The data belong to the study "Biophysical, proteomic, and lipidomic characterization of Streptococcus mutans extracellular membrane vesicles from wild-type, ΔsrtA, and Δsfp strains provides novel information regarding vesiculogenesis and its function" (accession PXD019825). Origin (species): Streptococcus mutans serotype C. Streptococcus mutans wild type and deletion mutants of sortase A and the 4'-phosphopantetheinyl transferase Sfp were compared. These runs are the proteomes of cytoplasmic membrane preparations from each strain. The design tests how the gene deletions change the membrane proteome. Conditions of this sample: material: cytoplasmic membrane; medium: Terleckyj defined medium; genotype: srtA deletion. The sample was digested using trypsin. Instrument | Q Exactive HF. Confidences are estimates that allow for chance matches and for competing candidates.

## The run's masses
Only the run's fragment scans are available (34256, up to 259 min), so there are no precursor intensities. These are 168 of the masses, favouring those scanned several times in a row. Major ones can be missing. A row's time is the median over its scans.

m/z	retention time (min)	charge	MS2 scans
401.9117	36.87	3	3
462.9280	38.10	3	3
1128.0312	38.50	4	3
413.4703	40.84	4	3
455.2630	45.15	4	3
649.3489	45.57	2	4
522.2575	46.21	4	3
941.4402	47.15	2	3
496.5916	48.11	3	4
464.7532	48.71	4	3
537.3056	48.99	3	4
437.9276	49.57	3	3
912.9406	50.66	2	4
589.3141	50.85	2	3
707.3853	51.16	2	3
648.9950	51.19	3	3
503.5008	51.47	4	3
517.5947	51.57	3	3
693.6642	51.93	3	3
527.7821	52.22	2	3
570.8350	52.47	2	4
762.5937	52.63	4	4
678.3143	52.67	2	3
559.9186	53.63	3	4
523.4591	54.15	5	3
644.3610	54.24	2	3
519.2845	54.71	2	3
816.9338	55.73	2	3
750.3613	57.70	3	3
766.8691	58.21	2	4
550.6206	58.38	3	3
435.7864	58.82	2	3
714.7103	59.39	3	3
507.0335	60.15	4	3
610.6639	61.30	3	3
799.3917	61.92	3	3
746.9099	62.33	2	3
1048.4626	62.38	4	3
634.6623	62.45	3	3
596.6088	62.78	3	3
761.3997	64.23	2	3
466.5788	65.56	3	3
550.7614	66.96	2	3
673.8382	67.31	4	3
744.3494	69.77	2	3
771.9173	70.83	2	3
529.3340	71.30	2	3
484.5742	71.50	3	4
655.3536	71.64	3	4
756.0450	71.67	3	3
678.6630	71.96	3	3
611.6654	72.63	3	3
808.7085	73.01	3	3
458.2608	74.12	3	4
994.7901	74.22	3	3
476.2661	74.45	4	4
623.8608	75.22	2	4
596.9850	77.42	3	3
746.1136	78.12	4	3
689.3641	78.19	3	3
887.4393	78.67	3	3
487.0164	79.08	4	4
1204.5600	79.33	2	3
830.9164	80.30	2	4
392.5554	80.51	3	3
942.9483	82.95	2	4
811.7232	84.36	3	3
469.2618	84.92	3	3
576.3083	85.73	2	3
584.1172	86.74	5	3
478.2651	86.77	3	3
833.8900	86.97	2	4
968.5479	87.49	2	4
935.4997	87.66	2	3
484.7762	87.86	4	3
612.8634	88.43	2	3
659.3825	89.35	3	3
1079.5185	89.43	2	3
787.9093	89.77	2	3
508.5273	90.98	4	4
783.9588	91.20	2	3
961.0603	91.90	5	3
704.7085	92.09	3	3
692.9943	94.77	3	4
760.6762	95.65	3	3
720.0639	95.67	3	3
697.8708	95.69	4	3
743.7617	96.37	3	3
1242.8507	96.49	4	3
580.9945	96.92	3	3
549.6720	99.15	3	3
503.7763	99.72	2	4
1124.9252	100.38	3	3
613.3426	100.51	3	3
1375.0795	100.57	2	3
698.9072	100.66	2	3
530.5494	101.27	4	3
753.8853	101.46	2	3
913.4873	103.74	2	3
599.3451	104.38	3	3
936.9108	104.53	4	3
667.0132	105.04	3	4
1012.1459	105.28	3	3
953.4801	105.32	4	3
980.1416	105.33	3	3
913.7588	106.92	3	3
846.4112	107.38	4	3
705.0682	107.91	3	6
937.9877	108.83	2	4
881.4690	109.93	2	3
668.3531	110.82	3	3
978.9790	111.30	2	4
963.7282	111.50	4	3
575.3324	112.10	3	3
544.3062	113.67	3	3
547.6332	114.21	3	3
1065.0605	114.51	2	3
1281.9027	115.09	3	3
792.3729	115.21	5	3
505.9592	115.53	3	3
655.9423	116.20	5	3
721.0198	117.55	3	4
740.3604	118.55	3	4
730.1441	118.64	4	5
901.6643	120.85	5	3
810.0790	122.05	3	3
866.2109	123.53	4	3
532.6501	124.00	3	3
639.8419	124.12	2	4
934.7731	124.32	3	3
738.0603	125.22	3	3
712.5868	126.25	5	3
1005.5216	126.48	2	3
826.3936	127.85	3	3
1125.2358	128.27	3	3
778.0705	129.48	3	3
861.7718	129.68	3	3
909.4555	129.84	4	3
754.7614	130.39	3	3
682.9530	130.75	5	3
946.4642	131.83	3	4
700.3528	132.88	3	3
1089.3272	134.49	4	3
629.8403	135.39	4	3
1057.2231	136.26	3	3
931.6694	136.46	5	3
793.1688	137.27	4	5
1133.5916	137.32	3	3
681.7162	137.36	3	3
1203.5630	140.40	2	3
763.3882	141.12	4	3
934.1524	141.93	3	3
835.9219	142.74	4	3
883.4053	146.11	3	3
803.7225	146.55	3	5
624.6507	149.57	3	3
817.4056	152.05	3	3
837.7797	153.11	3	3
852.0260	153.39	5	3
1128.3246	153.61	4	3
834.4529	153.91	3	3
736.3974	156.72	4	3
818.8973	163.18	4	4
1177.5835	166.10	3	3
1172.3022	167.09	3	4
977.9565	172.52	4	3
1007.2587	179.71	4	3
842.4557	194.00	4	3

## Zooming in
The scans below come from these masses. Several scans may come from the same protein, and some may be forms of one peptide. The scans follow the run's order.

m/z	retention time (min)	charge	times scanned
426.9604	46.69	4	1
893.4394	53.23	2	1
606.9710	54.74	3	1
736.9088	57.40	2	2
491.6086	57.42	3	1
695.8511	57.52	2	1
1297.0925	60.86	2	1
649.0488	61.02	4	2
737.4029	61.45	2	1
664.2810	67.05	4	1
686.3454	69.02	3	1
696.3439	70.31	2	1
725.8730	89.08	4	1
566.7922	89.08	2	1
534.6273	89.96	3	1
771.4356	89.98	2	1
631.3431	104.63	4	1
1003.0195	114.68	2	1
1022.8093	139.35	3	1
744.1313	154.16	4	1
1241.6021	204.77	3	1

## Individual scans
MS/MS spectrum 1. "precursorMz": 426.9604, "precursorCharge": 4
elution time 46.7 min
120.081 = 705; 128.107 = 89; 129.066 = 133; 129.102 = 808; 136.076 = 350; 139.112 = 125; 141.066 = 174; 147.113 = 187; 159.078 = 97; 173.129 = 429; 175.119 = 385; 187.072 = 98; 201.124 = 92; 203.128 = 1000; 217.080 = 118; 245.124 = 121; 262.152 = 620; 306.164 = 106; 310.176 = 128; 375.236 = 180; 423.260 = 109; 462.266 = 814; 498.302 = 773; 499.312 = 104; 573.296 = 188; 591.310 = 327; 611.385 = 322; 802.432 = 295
What it could be: {"ADEDHFKASIESLSR": "good"}
Fragment matches: 175.119 is y1, 262.152 is y2, 375.236 is y3, 462.266 is y4, 591.310 is y5, 187.072 is b2, 245.124 is y2-NH3, 573.296 is y5-H2O, 159.078 is a2, 120.081 is F immonium

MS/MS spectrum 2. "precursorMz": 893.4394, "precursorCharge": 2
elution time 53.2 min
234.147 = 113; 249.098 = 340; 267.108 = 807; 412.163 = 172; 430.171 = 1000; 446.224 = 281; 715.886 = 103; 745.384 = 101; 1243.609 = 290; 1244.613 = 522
What it could be: {"EHYLPISSDGQLPDSK": "good"}
Fragment matches: 234.147 is y2, 446.224 is y4, 1243.609 is y12, 267.108 is b2, 430.171 is b3, 249.098 is b2-H2O, 412.163 is b3-H2O

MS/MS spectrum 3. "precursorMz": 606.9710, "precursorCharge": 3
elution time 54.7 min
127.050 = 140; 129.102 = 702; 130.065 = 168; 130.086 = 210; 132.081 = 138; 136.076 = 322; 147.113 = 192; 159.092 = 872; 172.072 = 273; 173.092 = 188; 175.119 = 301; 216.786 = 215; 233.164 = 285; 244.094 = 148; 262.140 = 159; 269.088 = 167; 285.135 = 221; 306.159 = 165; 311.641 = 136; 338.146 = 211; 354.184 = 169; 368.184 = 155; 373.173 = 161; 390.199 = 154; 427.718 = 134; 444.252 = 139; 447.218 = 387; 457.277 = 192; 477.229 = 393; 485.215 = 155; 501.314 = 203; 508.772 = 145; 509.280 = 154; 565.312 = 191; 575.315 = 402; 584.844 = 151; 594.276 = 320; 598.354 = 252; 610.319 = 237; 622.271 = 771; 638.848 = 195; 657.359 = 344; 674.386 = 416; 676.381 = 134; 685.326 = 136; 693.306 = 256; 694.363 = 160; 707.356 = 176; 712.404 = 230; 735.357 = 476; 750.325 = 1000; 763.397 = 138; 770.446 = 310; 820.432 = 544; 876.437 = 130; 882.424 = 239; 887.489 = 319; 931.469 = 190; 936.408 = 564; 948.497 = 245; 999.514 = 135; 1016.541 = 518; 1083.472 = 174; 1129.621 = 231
What it could be: {"NGNEQFIENVVKGNEK": "firm"}
Fragment matches: 147.113 is y1, 390.199 is y3, 447.218 is y4, 575.315 is y5, 674.386 is y6, 887.489 is y8, 444.252 is y8²⁺, 1016.541 is y9, 508.772 is y9²⁺, 1129.621 is y10, 565.312 is y10²⁺, 638.848 is y11²⁺, 172.072 is b2, 129.102 is y1-H2O, 130.086 is y1-NH3, 373.173 is y3-NH3, 657.359 is y6-NH3, 999.514 is y9-NH3, 694.363 is y12-NH3²⁺, 269.088 is b3-NH3
Probably co-isolated: AEHFHLFWGSESQDK/3 at m/z 606.61, with 262.140 is y2, 338.146 is b3, 477.229 is y4, 485.215 is b4, 622.271 is b5, 693.306 is y6, 735.357 is b6, 750.325 is y7, 882.424 is b7, 936.408 is y8, 1083.472 is y9

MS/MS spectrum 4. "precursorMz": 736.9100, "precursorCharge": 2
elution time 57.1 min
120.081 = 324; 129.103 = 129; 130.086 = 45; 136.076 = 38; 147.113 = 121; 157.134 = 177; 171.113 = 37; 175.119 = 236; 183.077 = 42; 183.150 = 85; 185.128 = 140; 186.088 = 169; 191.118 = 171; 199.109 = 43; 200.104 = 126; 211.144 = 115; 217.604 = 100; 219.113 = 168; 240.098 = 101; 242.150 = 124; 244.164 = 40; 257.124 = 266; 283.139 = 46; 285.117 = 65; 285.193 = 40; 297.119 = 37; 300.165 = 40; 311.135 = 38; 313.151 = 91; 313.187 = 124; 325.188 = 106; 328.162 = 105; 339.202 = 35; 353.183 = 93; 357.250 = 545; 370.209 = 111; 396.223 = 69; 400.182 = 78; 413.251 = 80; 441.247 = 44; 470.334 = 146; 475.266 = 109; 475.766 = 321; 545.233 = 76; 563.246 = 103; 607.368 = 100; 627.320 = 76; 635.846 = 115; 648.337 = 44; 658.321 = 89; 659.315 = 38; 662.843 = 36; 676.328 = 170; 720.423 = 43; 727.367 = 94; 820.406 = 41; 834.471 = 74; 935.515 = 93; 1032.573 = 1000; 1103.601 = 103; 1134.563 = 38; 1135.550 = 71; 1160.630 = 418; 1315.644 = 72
What it could be: {"LAQGAPTNSYLPLK": "firm"}
Fragment matches: 147.113 is y1, 357.250 is y3, 470.334 is y4, 720.423 is y6, 834.471 is y7, 935.515 is y8, 1032.573 is y9, 1103.601 is y10, 1160.630 is y11, 185.128 is b2, 313.187 is b3, 370.209 is b4, 441.247 is b5, 129.103 is y1-H2O, 130.086 is y1-NH3, 635.846 is y12-H2O²⁺, 353.183 is b4-NH3, 157.134 is a2, 285.193 is a3, 413.251 is a5, 171.113 is internal-PT-CO, 183.150 is internal-LP-CO, 186.088 is internal-QG, 199.109 is internal-PT, 200.104 is internal-AQ, 211.144 is internal-LP, 257.124 is internal-AQG, 313.151 is internal-PTN, 328.162 is internal-AQGA, 400.182 is internal-PTNS, 563.246 is internal-PTNSY, 676.328 is internal-PTNSYL, 136.076 is Y immonium

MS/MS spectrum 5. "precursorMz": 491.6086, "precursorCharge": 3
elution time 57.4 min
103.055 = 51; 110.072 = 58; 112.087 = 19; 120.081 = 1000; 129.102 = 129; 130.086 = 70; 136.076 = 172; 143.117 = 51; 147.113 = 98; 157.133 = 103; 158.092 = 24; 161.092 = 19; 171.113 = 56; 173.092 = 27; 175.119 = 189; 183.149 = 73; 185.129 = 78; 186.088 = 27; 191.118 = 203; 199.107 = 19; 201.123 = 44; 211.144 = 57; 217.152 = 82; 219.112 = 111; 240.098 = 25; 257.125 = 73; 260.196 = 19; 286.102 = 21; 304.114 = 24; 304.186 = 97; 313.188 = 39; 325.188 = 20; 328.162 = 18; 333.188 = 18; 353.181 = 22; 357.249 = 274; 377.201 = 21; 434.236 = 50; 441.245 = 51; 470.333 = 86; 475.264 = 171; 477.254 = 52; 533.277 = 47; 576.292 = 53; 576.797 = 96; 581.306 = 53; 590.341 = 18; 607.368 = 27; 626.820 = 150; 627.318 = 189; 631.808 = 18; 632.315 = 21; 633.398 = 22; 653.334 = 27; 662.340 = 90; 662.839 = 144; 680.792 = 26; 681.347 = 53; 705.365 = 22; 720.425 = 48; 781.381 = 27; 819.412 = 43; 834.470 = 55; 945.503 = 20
The same neutral mass as scan 4, in a different charge state and at about the same time. Shared peaks include scan 4's b2, b3, b5, y1, y3, y4, y6 and y7.
What it could be: {"LAQGAPTNSYLPLK": "firm"}
Fragment matches: 147.113 is y1, 260.196 is y2, 357.249 is y3, 470.333 is y4, 633.398 is y5, 720.425 is y6, 834.470 is y7, 185.129 is b2, 313.188 is b3, 441.245 is b5, 129.102 is y1-H2O, 130.086 is y1-NH3, 353.181 is b4-NH3, 157.133 is a2, 257.125 is internal-AQG, 328.162 is internal-AQGA, 136.076 is Y immonium

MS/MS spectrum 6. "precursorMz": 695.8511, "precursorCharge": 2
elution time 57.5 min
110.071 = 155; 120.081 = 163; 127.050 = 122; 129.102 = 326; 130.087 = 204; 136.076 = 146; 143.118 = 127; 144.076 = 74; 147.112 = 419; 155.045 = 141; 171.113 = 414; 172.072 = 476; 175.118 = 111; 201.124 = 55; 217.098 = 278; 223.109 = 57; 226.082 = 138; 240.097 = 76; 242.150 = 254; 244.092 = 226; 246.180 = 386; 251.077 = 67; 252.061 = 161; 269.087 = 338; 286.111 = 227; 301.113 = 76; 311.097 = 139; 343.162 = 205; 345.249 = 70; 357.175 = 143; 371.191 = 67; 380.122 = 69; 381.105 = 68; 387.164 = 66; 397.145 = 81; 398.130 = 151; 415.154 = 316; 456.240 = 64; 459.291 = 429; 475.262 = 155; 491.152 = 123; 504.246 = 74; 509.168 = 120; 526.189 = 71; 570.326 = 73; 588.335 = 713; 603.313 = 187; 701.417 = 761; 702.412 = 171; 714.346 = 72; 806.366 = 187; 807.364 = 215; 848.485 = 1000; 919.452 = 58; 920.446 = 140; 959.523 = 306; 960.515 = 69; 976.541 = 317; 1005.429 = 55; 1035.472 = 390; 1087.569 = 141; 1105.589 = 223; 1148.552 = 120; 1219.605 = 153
Compared with scan 3, the neutral mass is about 428.20 Da lighter. Recurring here: scan 3's b2 and y1. Moved by the same mass: that scan's y6 to 246.180 (y2 here), y8 to 459.291 (y4 here), y9 to 588.335 (y5 here), y10 to 701.417 (y6 here).
What it could be: {"NGNEQFIENVVK": "firm"}
Fragment matches: 147.112 is y1, 246.180 is y2, 345.249 is y3, 459.291 is y4, 588.335 is y5, 701.417 is y6, 848.485 is y7, 976.541 is y8, 1105.589 is y9, 172.072 is b2, 286.111 is b3, 415.154 is b4, 129.102 is y1-H2O, 130.087 is y1-NH3, 570.326 is y5-H2O, 959.523 is y8-NH3, 1087.569 is y9-H2O, 155.045 is b2-NH3, 269.087 is b3-NH3, 397.145 is b4-H2O, 398.130 is b4-NH3, 526.189 is b5-NH3, 144.076 is a2, 387.164 is a4, 226.082 is internal-NE-H2O, 244.092 is internal-NE, 301.113 is internal-GNE, 343.162 is internal-ENV, 357.175 is internal-IEN, 456.240 is internal-IENV, 504.246 is internal-FIEN, 120.081 is F immonium

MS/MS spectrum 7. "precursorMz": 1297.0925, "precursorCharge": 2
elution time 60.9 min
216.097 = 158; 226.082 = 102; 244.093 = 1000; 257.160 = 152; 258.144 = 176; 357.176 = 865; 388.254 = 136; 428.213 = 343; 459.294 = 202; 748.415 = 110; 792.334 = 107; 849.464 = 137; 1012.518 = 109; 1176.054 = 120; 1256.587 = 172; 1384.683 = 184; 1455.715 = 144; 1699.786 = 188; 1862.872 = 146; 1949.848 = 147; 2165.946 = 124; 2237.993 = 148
What it could be: {"NEIASESYDEAKDEYTSTTALQK": "firm"}
Fragment matches: 388.254 is y3, 459.294 is y4, 748.415 is y7, 849.464 is y8, 1012.518 is y9, 1256.587 is y11, 1384.683 is y12, 1455.715 is y13, 1699.786 is y15, 1862.872 is y16, 1949.848 is y17, 2165.946 is y19, 244.093 is b2, 357.176 is b3, 428.213 is b4, 257.160 is y2-H2O, 258.144 is y2-NH3, 226.082 is b2-H2O, 216.097 is a2

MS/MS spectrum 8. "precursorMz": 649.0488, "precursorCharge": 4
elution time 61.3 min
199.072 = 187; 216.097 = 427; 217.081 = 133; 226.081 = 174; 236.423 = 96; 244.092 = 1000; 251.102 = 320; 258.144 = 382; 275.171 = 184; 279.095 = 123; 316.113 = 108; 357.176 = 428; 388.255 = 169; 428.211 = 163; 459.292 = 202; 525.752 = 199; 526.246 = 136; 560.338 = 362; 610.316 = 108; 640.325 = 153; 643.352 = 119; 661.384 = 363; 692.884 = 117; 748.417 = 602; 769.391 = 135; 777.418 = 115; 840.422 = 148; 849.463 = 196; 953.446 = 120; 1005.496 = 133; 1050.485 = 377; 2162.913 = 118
The same neutral mass as scan 7, in a different charge state and at about the same time. The peaks in common include scan 7's b2, b3, b4, y3, y4, y7 and y8.
What it could be: {"NEIASESYDEAKDEYTSTTALQK": "good"}
Fragment matches: 275.171 is y2, 388.255 is y3, 459.292 is y4, 560.338 is y5, 661.384 is y6, 748.417 is y7, 849.463 is y8, 244.092 is b2, 357.176 is b3, 428.211 is b4, 258.144 is y2-NH3, 226.081 is b2-H2O, 216.097 is a2, 199.072 is internal-SE-H2O, 217.081 is internal-SE, 251.102 is internal-SY, 279.095 is internal-YD, 316.113 is internal-DEA

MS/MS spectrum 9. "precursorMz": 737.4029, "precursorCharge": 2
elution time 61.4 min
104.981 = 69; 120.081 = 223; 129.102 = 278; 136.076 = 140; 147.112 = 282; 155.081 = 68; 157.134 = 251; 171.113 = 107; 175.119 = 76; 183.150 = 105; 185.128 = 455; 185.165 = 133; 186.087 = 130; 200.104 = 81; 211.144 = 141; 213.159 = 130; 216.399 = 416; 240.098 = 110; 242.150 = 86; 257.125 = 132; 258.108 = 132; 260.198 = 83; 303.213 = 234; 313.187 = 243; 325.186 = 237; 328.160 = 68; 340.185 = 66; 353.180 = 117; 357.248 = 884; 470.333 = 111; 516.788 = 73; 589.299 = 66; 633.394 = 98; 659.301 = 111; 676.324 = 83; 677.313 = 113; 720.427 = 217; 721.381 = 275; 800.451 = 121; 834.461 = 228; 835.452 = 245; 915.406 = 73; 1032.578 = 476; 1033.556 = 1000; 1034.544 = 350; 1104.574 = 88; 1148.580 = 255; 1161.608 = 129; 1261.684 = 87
Relative to scan 4, this peptide measures about 0.99 Da heavier. Recurring here: that scan's b2, b3, y1, y3, y4 and y6. Moved by the same mass: scan 4's y7 to 835.452, y9 to 1033.556, y10 to 1104.574, y11 to 1161.608.
What it could be: {"LAQGAPTN[+0.9840]SYLPLK": "good"}
Fragment matches: 147.112 is y1, 260.198 is y2, 357.248 is y3, 470.333 is y4, 633.394 is y5, 720.427 is y6, 835.452 is y7, 1033.556 is y9, 1104.574 is y10, 1161.608 is y11, 185.128 is b2, 313.187 is b3, 129.102 is y1-H2O, 353.180 is b4-NH3, 157.134 is a2, 183.150 is internal-LP-CO, 186.087 is internal-QG, 200.104 is internal-AQ, 211.144 is internal-LP, 257.125 is internal-AQG, 328.160 is internal-AQGA, 677.313 is internal-PTN[+0.9840]SYL, 136.076 is Y immonium

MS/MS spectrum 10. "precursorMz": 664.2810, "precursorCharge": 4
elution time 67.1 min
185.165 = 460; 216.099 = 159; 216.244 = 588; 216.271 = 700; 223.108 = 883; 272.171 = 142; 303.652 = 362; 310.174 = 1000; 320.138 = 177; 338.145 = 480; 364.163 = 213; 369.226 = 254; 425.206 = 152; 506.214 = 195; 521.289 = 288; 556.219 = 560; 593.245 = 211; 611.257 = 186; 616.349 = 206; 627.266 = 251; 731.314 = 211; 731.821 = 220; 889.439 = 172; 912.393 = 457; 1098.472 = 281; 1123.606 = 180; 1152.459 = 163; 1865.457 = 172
What it could be: {"EAHWSYSGSTSPEHWGDLSDDYK": "good"}
Fragment matches: 310.174 is y2, 425.206 is y3, 627.266 is y5, 912.393 is y8, 1098.472 is y9, 731.314 is y12²⁺, 338.145 is b3, 611.257 is b5, 320.138 is b3-H2O, 506.214 is b4-H2O, 593.245 is b5-H2O, 364.163 is internal-PEH, 731.821 is y12²⁺ isotope

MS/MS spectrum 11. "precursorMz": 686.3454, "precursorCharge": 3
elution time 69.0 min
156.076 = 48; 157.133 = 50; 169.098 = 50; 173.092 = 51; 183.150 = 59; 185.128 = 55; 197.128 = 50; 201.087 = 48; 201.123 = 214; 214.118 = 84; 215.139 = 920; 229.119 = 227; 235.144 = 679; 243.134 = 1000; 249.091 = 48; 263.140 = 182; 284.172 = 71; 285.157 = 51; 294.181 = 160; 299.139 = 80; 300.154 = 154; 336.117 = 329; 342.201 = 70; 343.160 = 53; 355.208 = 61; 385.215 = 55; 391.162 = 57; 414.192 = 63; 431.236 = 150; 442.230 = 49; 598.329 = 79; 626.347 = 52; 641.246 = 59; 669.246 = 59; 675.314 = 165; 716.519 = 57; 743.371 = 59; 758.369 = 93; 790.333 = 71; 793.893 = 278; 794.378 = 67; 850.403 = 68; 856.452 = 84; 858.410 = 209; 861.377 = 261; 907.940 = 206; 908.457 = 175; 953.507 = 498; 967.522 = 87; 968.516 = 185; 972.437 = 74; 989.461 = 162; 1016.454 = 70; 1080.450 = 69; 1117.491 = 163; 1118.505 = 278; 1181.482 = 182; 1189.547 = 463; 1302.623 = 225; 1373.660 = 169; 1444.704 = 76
What it could be: {"LEVEAAAALAEKADEDHFK": "firm"}
Fragment matches: 294.181 is y2, 431.236 is y3, 675.314 is y5, 790.333 is y6, 861.377 is y7, 989.461 is y8, 1118.505 is y9, 1189.547 is y10, 1302.623 is y11, 1373.660 is y12, 1444.704 is y13, 758.369 is y14²⁺, 793.893 is y15²⁺, 858.410 is y16²⁺, 907.940 is y17²⁺, 243.134 is b2, 342.201 is b3, 972.437 is y8-NH3, 215.139 is a2, 157.133 is internal-AL-CO, 173.092 is internal-EA-CO, 185.128 is internal-AL, 201.087 is internal-EA, 201.123 is internal-EV-CO, 214.118 is internal-AAA, 229.119 is internal-EV, 285.157 is internal-AAAA, 300.154 is internal-VEA, 343.160 is internal-EAAA

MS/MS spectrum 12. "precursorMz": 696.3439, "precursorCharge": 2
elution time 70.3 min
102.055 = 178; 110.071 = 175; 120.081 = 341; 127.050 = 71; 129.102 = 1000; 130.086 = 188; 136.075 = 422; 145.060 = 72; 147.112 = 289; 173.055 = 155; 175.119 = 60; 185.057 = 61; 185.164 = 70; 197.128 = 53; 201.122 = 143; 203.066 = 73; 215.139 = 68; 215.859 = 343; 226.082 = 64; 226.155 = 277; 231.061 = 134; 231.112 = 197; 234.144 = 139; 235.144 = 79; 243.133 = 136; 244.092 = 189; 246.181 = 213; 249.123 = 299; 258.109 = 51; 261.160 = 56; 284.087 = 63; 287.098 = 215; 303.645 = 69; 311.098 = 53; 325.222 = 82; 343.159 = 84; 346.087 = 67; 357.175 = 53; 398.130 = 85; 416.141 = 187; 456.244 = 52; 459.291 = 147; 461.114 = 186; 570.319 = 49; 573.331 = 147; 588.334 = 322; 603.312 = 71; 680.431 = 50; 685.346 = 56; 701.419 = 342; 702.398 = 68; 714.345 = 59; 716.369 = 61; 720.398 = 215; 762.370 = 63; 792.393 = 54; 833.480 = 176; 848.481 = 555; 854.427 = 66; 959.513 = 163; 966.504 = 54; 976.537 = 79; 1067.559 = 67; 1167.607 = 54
Compared with scan 6, the neutral mass is about 0.99 Da heavier. Shared peaks include that scan's y1, y2, y4, y5, y6, y7 and y8. Moved by the same mass: scan 6's b2 to 173.055, b3 to 287.098, b4 to 416.141.
What it could be: {"N[+0.9840]GNEQFIENVVK": "firm"}
Fragment matches: 147.112 is y1, 246.181 is y2, 459.291 is y4, 588.334 is y5, 701.419 is y6, 848.481 is y7, 976.537 is y8, 173.055 is b2, 287.098 is b3, 416.141 is b4, 129.102 is y1-H2O, 130.086 is y1-NH3, 570.319 is y5-H2O, 959.513 is y8-NH3, 398.130 is b4-H2O, 145.060 is a2, 343.159 is internal-ENV, 357.175 is internal-IEN, 456.244 is internal-IENV, 102.055 is E immonium, 120.081 is F immonium

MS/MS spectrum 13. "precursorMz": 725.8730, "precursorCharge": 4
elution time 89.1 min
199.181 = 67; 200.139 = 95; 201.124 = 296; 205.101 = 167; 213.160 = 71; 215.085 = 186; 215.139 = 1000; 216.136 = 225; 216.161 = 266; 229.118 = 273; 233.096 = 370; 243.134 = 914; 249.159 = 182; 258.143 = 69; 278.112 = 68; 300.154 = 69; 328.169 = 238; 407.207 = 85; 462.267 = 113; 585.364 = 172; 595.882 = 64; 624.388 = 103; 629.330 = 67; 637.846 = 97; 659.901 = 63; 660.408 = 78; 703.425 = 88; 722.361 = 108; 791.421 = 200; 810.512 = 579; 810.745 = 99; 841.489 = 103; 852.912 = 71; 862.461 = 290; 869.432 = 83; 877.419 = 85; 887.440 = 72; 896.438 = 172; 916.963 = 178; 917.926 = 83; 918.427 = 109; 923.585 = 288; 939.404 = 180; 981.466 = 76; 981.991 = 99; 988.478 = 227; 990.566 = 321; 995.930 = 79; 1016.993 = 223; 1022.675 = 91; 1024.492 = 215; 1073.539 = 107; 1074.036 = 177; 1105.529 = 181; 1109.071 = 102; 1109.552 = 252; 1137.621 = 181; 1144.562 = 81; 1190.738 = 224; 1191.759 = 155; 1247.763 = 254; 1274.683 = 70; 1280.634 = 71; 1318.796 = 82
Relative to scan 11, the neutral mass is about 843.45 Da heavier. Recurring here: scan 11's b2. Shifted by that mass: scan 11's y2 to 1137.621 (y10 here), y3 to 1274.683 (y11 here).
What it could be: {"LEVEAAAALAEKADEDHFKASIESLSR": "firm"}
Fragment matches: 462.267 is y4, 791.421 is y7, 862.461 is y8, 990.566 is y9, 1137.621 is y10, 1274.683 is y11, 637.846 is y11²⁺, 852.912 is y15²⁺, 916.963 is y16²⁺, 981.466 is y17²⁺, 1016.993 is y18²⁺, 1073.539 is y19²⁺, 1109.071 is y20²⁺, 1144.562 is y21²⁺, 810.745 is y23³⁺, 243.134 is b2, 629.330 is y11-NH3²⁺, 215.139 is a2, 300.154 is internal-VEA, 1074.036 is y19²⁺ isotope
Probably co-isolated: MTIYNFSAGPAVLPKPVLEK/3 at m/z 725.73, with 233.096 is b2, 585.364 is y5, 810.512 is y7, 923.585 is y8, 1247.763 is y12

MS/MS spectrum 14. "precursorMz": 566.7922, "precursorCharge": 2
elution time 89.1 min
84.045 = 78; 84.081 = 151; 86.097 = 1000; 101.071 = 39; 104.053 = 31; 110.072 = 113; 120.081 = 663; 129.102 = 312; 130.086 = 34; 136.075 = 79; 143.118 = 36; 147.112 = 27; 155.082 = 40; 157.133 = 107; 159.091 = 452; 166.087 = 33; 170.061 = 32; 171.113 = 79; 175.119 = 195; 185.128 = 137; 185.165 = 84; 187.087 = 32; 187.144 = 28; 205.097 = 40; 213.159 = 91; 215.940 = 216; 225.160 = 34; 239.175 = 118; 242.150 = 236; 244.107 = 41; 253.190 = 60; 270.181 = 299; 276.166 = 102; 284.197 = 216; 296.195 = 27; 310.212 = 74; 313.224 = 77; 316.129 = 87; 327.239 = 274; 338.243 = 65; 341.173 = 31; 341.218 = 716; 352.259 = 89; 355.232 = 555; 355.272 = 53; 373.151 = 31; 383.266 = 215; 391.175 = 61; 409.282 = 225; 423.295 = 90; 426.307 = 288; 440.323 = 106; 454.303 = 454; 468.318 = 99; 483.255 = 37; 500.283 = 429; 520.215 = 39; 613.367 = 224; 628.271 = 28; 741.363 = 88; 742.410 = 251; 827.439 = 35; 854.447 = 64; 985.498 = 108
What it could be: {"FGWEIPLDR": "firm"}
Fragment matches: 175.119 is y1, 500.283 is y4, 613.367 is y5, 742.410 is y6, 205.097 is b2, 391.175 is b3, 520.215 is b4, 483.255 is y4-NH3, 187.087 is b2-H2O, 373.151 is internal-GWE, 84.045 is E-H2O immonium, 86.097 is L/I immonium, 120.081 is F immonium, 159.091 is W immonium

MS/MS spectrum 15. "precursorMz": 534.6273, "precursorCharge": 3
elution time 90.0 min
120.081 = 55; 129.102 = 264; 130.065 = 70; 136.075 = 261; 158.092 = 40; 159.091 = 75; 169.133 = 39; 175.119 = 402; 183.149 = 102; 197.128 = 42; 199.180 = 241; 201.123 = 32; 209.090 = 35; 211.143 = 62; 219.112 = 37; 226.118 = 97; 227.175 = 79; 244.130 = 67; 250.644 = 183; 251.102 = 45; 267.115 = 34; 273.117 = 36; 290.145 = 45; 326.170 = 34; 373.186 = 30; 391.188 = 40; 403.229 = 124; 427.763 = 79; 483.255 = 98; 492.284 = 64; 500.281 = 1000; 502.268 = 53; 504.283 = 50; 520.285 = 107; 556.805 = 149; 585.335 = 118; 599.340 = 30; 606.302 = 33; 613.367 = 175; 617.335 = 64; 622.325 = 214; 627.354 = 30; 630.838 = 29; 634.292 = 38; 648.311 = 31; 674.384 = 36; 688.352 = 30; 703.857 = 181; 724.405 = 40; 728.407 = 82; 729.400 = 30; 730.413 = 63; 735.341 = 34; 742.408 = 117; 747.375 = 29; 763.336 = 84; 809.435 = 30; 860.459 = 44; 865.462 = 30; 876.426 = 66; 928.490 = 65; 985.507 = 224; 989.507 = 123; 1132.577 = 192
Against scan 14, this peptide measures about 469.29 Da heavier. Recurring here: that scan's y1, y4, y5 and y6. Shifted by that mass: that scan's b2 to 674.384 (b6 here), b3 to 860.459 (b7 here), b4 to 989.507 (b8 here).
What it could be: {"ILDKFGWEIPLDR": "firm"}
Fragment matches: 175.119 is y1, 290.145 is y2, 403.229 is y3, 500.281 is y4, 250.644 is y4²⁺, 613.367 is y5, 742.408 is y6, 928.490 is y7, 985.507 is y8, 1132.577 is y9, 630.838 is y10²⁺, 688.352 is y11²⁺, 227.175 is b2, 674.384 is b6, 860.459 is b7, 989.507 is b8, 158.092 is y1-NH3, 273.117 is y2-NH3, 483.255 is y4-NH3, 622.325 is y10-NH3²⁺, 199.180 is a2, 183.149 is internal-IP-CO, 211.143 is internal-IP, 244.130 is internal-DK, 326.170 is internal-PLD, 504.283 is internal-LDKF, 120.081 is F immonium, 159.091 is W immonium

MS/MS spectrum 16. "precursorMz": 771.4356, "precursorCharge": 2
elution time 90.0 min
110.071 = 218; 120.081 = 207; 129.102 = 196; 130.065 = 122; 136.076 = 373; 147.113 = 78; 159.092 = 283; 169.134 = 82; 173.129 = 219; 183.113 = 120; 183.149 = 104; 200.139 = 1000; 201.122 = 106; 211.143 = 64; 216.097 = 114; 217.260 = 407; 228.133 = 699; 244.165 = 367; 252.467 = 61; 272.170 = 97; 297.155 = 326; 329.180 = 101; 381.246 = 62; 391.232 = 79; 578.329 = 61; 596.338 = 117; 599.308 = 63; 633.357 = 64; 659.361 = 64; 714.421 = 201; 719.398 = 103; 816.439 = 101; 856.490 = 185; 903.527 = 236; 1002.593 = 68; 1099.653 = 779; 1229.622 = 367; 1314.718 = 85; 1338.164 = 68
What it could be: {"NLSQPVAISQLFPK": "firm"}
Fragment matches: 147.113 is y1, 244.165 is y2, 391.232 is y3, 719.398 is y6, 903.527 is y8, 1002.593 is y9, 1099.653 is y10, 1314.718 is y12, 714.421 is y13²⁺, 228.133 is b2, 129.102 is y1-H2O, 297.155 is b3-H2O, 200.139 is a2, 173.129 is internal-LS-CO, 183.113 is internal-LS-H2O, 201.122 is internal-LS, 216.097 is internal-SQ, 329.180 is internal-LSQ, 381.246 is internal-PVAI, 596.338 is internal-PVAISQ, 120.081 is F immonium

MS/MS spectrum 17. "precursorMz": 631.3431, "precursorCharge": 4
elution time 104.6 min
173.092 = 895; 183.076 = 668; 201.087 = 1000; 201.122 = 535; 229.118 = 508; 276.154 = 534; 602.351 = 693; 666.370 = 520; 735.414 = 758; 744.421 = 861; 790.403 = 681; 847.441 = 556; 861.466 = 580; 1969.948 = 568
What it could be: {"EAVLDSSTHIVRLEVEAAAALAEK": "tentative"}
Fragment matches: 276.154 is y2, 602.351 is y6, 744.421 is y8, 735.414 is y14²⁺, 201.087 is b2, 183.076 is b2-H2O, 173.092 is a2, 201.122 is internal-LD-CO, 229.118 is internal-LD

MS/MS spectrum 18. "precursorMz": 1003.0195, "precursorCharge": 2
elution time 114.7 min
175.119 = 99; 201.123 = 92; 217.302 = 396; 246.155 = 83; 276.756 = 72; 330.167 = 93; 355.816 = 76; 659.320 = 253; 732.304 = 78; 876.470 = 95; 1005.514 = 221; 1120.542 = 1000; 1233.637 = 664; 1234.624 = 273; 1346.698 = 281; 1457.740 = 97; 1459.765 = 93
What it could be: {"DLTTDLLIN[+0.9840]ESIVTTEAR": "good"}
Fragment matches: 175.119 is y1, 246.155 is y2, 876.470 is y8, 1005.514 is y9, 1120.542 is y10, 1233.637 is y11, 1346.698 is y12, 1459.765 is y13, 330.167 is b3, 659.320 is b6, 201.123 is a2

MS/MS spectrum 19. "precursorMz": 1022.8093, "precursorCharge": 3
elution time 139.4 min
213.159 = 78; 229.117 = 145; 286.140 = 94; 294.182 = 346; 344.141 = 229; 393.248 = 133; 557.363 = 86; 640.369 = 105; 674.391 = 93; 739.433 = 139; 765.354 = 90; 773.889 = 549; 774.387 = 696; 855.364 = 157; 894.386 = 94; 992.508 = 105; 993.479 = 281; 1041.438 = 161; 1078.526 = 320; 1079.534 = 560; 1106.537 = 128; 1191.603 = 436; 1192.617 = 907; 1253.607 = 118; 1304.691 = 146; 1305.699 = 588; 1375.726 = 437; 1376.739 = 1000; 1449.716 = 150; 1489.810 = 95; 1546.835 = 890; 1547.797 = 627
What it could be: {"DLDYYNFEGSLTTPPC[+57.0215]TEGVNWIVFK as its M+1 isotope": "tentative", "DLDYYN[+0.9840]FEGSLTTPPC[+57.0215]TEGVNWIVFK": "speculative"}
Deamidation and a 13C precursor both add about 1 Da.
Fragment matches under the best match: 294.182 is y2, 393.248 is y3, 1192.617 is y10, 1449.716 is y12, 773.889 is y13²⁺, 229.117 is b2, 344.141 is b3, 286.140 is internal-EGV, 774.387 is y13²⁺ isotope

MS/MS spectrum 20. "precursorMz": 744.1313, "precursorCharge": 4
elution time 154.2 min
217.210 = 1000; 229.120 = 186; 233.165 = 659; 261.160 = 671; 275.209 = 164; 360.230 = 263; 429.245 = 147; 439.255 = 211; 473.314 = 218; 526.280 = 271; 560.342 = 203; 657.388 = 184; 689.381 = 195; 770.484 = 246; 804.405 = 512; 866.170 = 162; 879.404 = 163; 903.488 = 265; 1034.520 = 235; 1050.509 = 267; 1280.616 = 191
What it could be: {"LFVLSPIIDAFFDNTM[+15.9949]VMVDDEAVKK": "tentative", "LFVLSPIIDAFFDNTMVM[+15.9949]VDDEAVKK": "tentative"}
Too few site-determining ions to place the modification firmly.
Fragment matches under the best match: 275.209 is y2, 689.381 is y6, 804.405 is y7, 903.488 is y8, 1034.520 is y9, 1280.616 is y11, 879.404 is y15²⁺, 261.160 is b2, 360.230 is b3, 473.314 is b4, 560.342 is b5, 657.388 is b6, 770.484 is b7, 233.165 is a2, 229.120 is internal-ID, 439.255 is internal-PIID

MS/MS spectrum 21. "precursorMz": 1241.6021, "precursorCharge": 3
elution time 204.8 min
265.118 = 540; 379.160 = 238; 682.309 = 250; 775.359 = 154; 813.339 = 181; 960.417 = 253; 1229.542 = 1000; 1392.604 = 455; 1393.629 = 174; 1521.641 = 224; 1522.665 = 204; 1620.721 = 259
What it could be: {"TYNVSVEIDEALLSEVLNLVEYPTAFMGSFDEK": "good"}
Fragment matches: 682.309 is y6, 813.339 is y7, 960.417 is y8, 1229.542 is y11, 1392.604 is y12, 1521.641 is y13, 1620.721 is y14, 265.118 is b2, 379.160 is b3, 775.359 is b7-H2O

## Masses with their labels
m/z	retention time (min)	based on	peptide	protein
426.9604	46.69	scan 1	ADEDHFKASIESLSR	glyS
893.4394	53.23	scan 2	EHYLPISSDGQLPDSK	glyS
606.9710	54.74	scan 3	NGNEQFIENVVKGNEK	glyS
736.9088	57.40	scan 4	LAQGAPTNSYLPLK	secY
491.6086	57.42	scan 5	LAQGAPTNSYLPLK	secY
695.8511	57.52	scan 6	NGNEQFIENVVK	glyS
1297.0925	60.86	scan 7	NEIASESYDEAKDEYTSTTALQK	rplQ
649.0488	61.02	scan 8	NEIASESYDEAKDEYTSTTALQK	rplQ
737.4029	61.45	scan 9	LAQGAPTN[+0.9840]SYLPLK	secY
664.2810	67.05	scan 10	EAHWSYSGSTSPEHWGDLSDDYK	Carbonic anhydrase (A0AAX1K3I0)
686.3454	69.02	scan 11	LEVEAAAALAEKADEDHFK	glyS
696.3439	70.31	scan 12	N[+0.9840]GNEQFIENVVK	glyS
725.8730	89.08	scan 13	LEVEAAAALAEKADEDHFKASIESLSR	glyS
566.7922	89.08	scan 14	FGWEIPLDR	glyS
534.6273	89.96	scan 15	ILDKFGWEIPLDR	glyS
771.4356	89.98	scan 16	NLSQPVAISQLFPK	Carbonic anhydrase (A0AAX1K3I0)
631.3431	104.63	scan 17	EAVLDSSTHIVRLEVEAAAALAEK (uncertain)	glyS, if the peptide is right
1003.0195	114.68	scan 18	DLTTDLLIN[+0.9840]ESIVTTEAR	rplQ
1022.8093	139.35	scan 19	DLDYYNFEGSLTTPPC[+57.0215]TEGVNWIVFK as its M+1 isotope (uncertain)	Carbonic anhydrase (A0AAX1K3I0)
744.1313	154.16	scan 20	LFVLSPIIDAFFDNTM[+15.9949]VMVDDEAVKK (site uncertain)	glyS
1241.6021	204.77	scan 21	TYNVSVEIDEALLSEVLNLVEYPTAFMGSFDEK	glyS

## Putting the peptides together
- Scans 1, 2, 3, 6, 11, 12, 13, 14, 15, 20 and 21: 10 peptides of Glycine--tRNA ligase beta subunit (glyS, Q8CWY5). These scans cover residues 232-264, 302-317, 431-446, 489-501, 556-582 and 629-654 of its 679 residues. Scan 17 may belong here too.
- Scans 7, 8 and 18: 2 peptides of Large ribosomal subunit protein bL17 (rplQ, Q8DS37). These scans cover residues 19-36 and 68-90 of its 128 residues.
- Scans 10, 16 and 19: 3 peptides of Carbonic anhydrase (IGS65_000765, A0AAX1K3I0). These scans cover residues 33-55 and 182-221 of its 256 residues.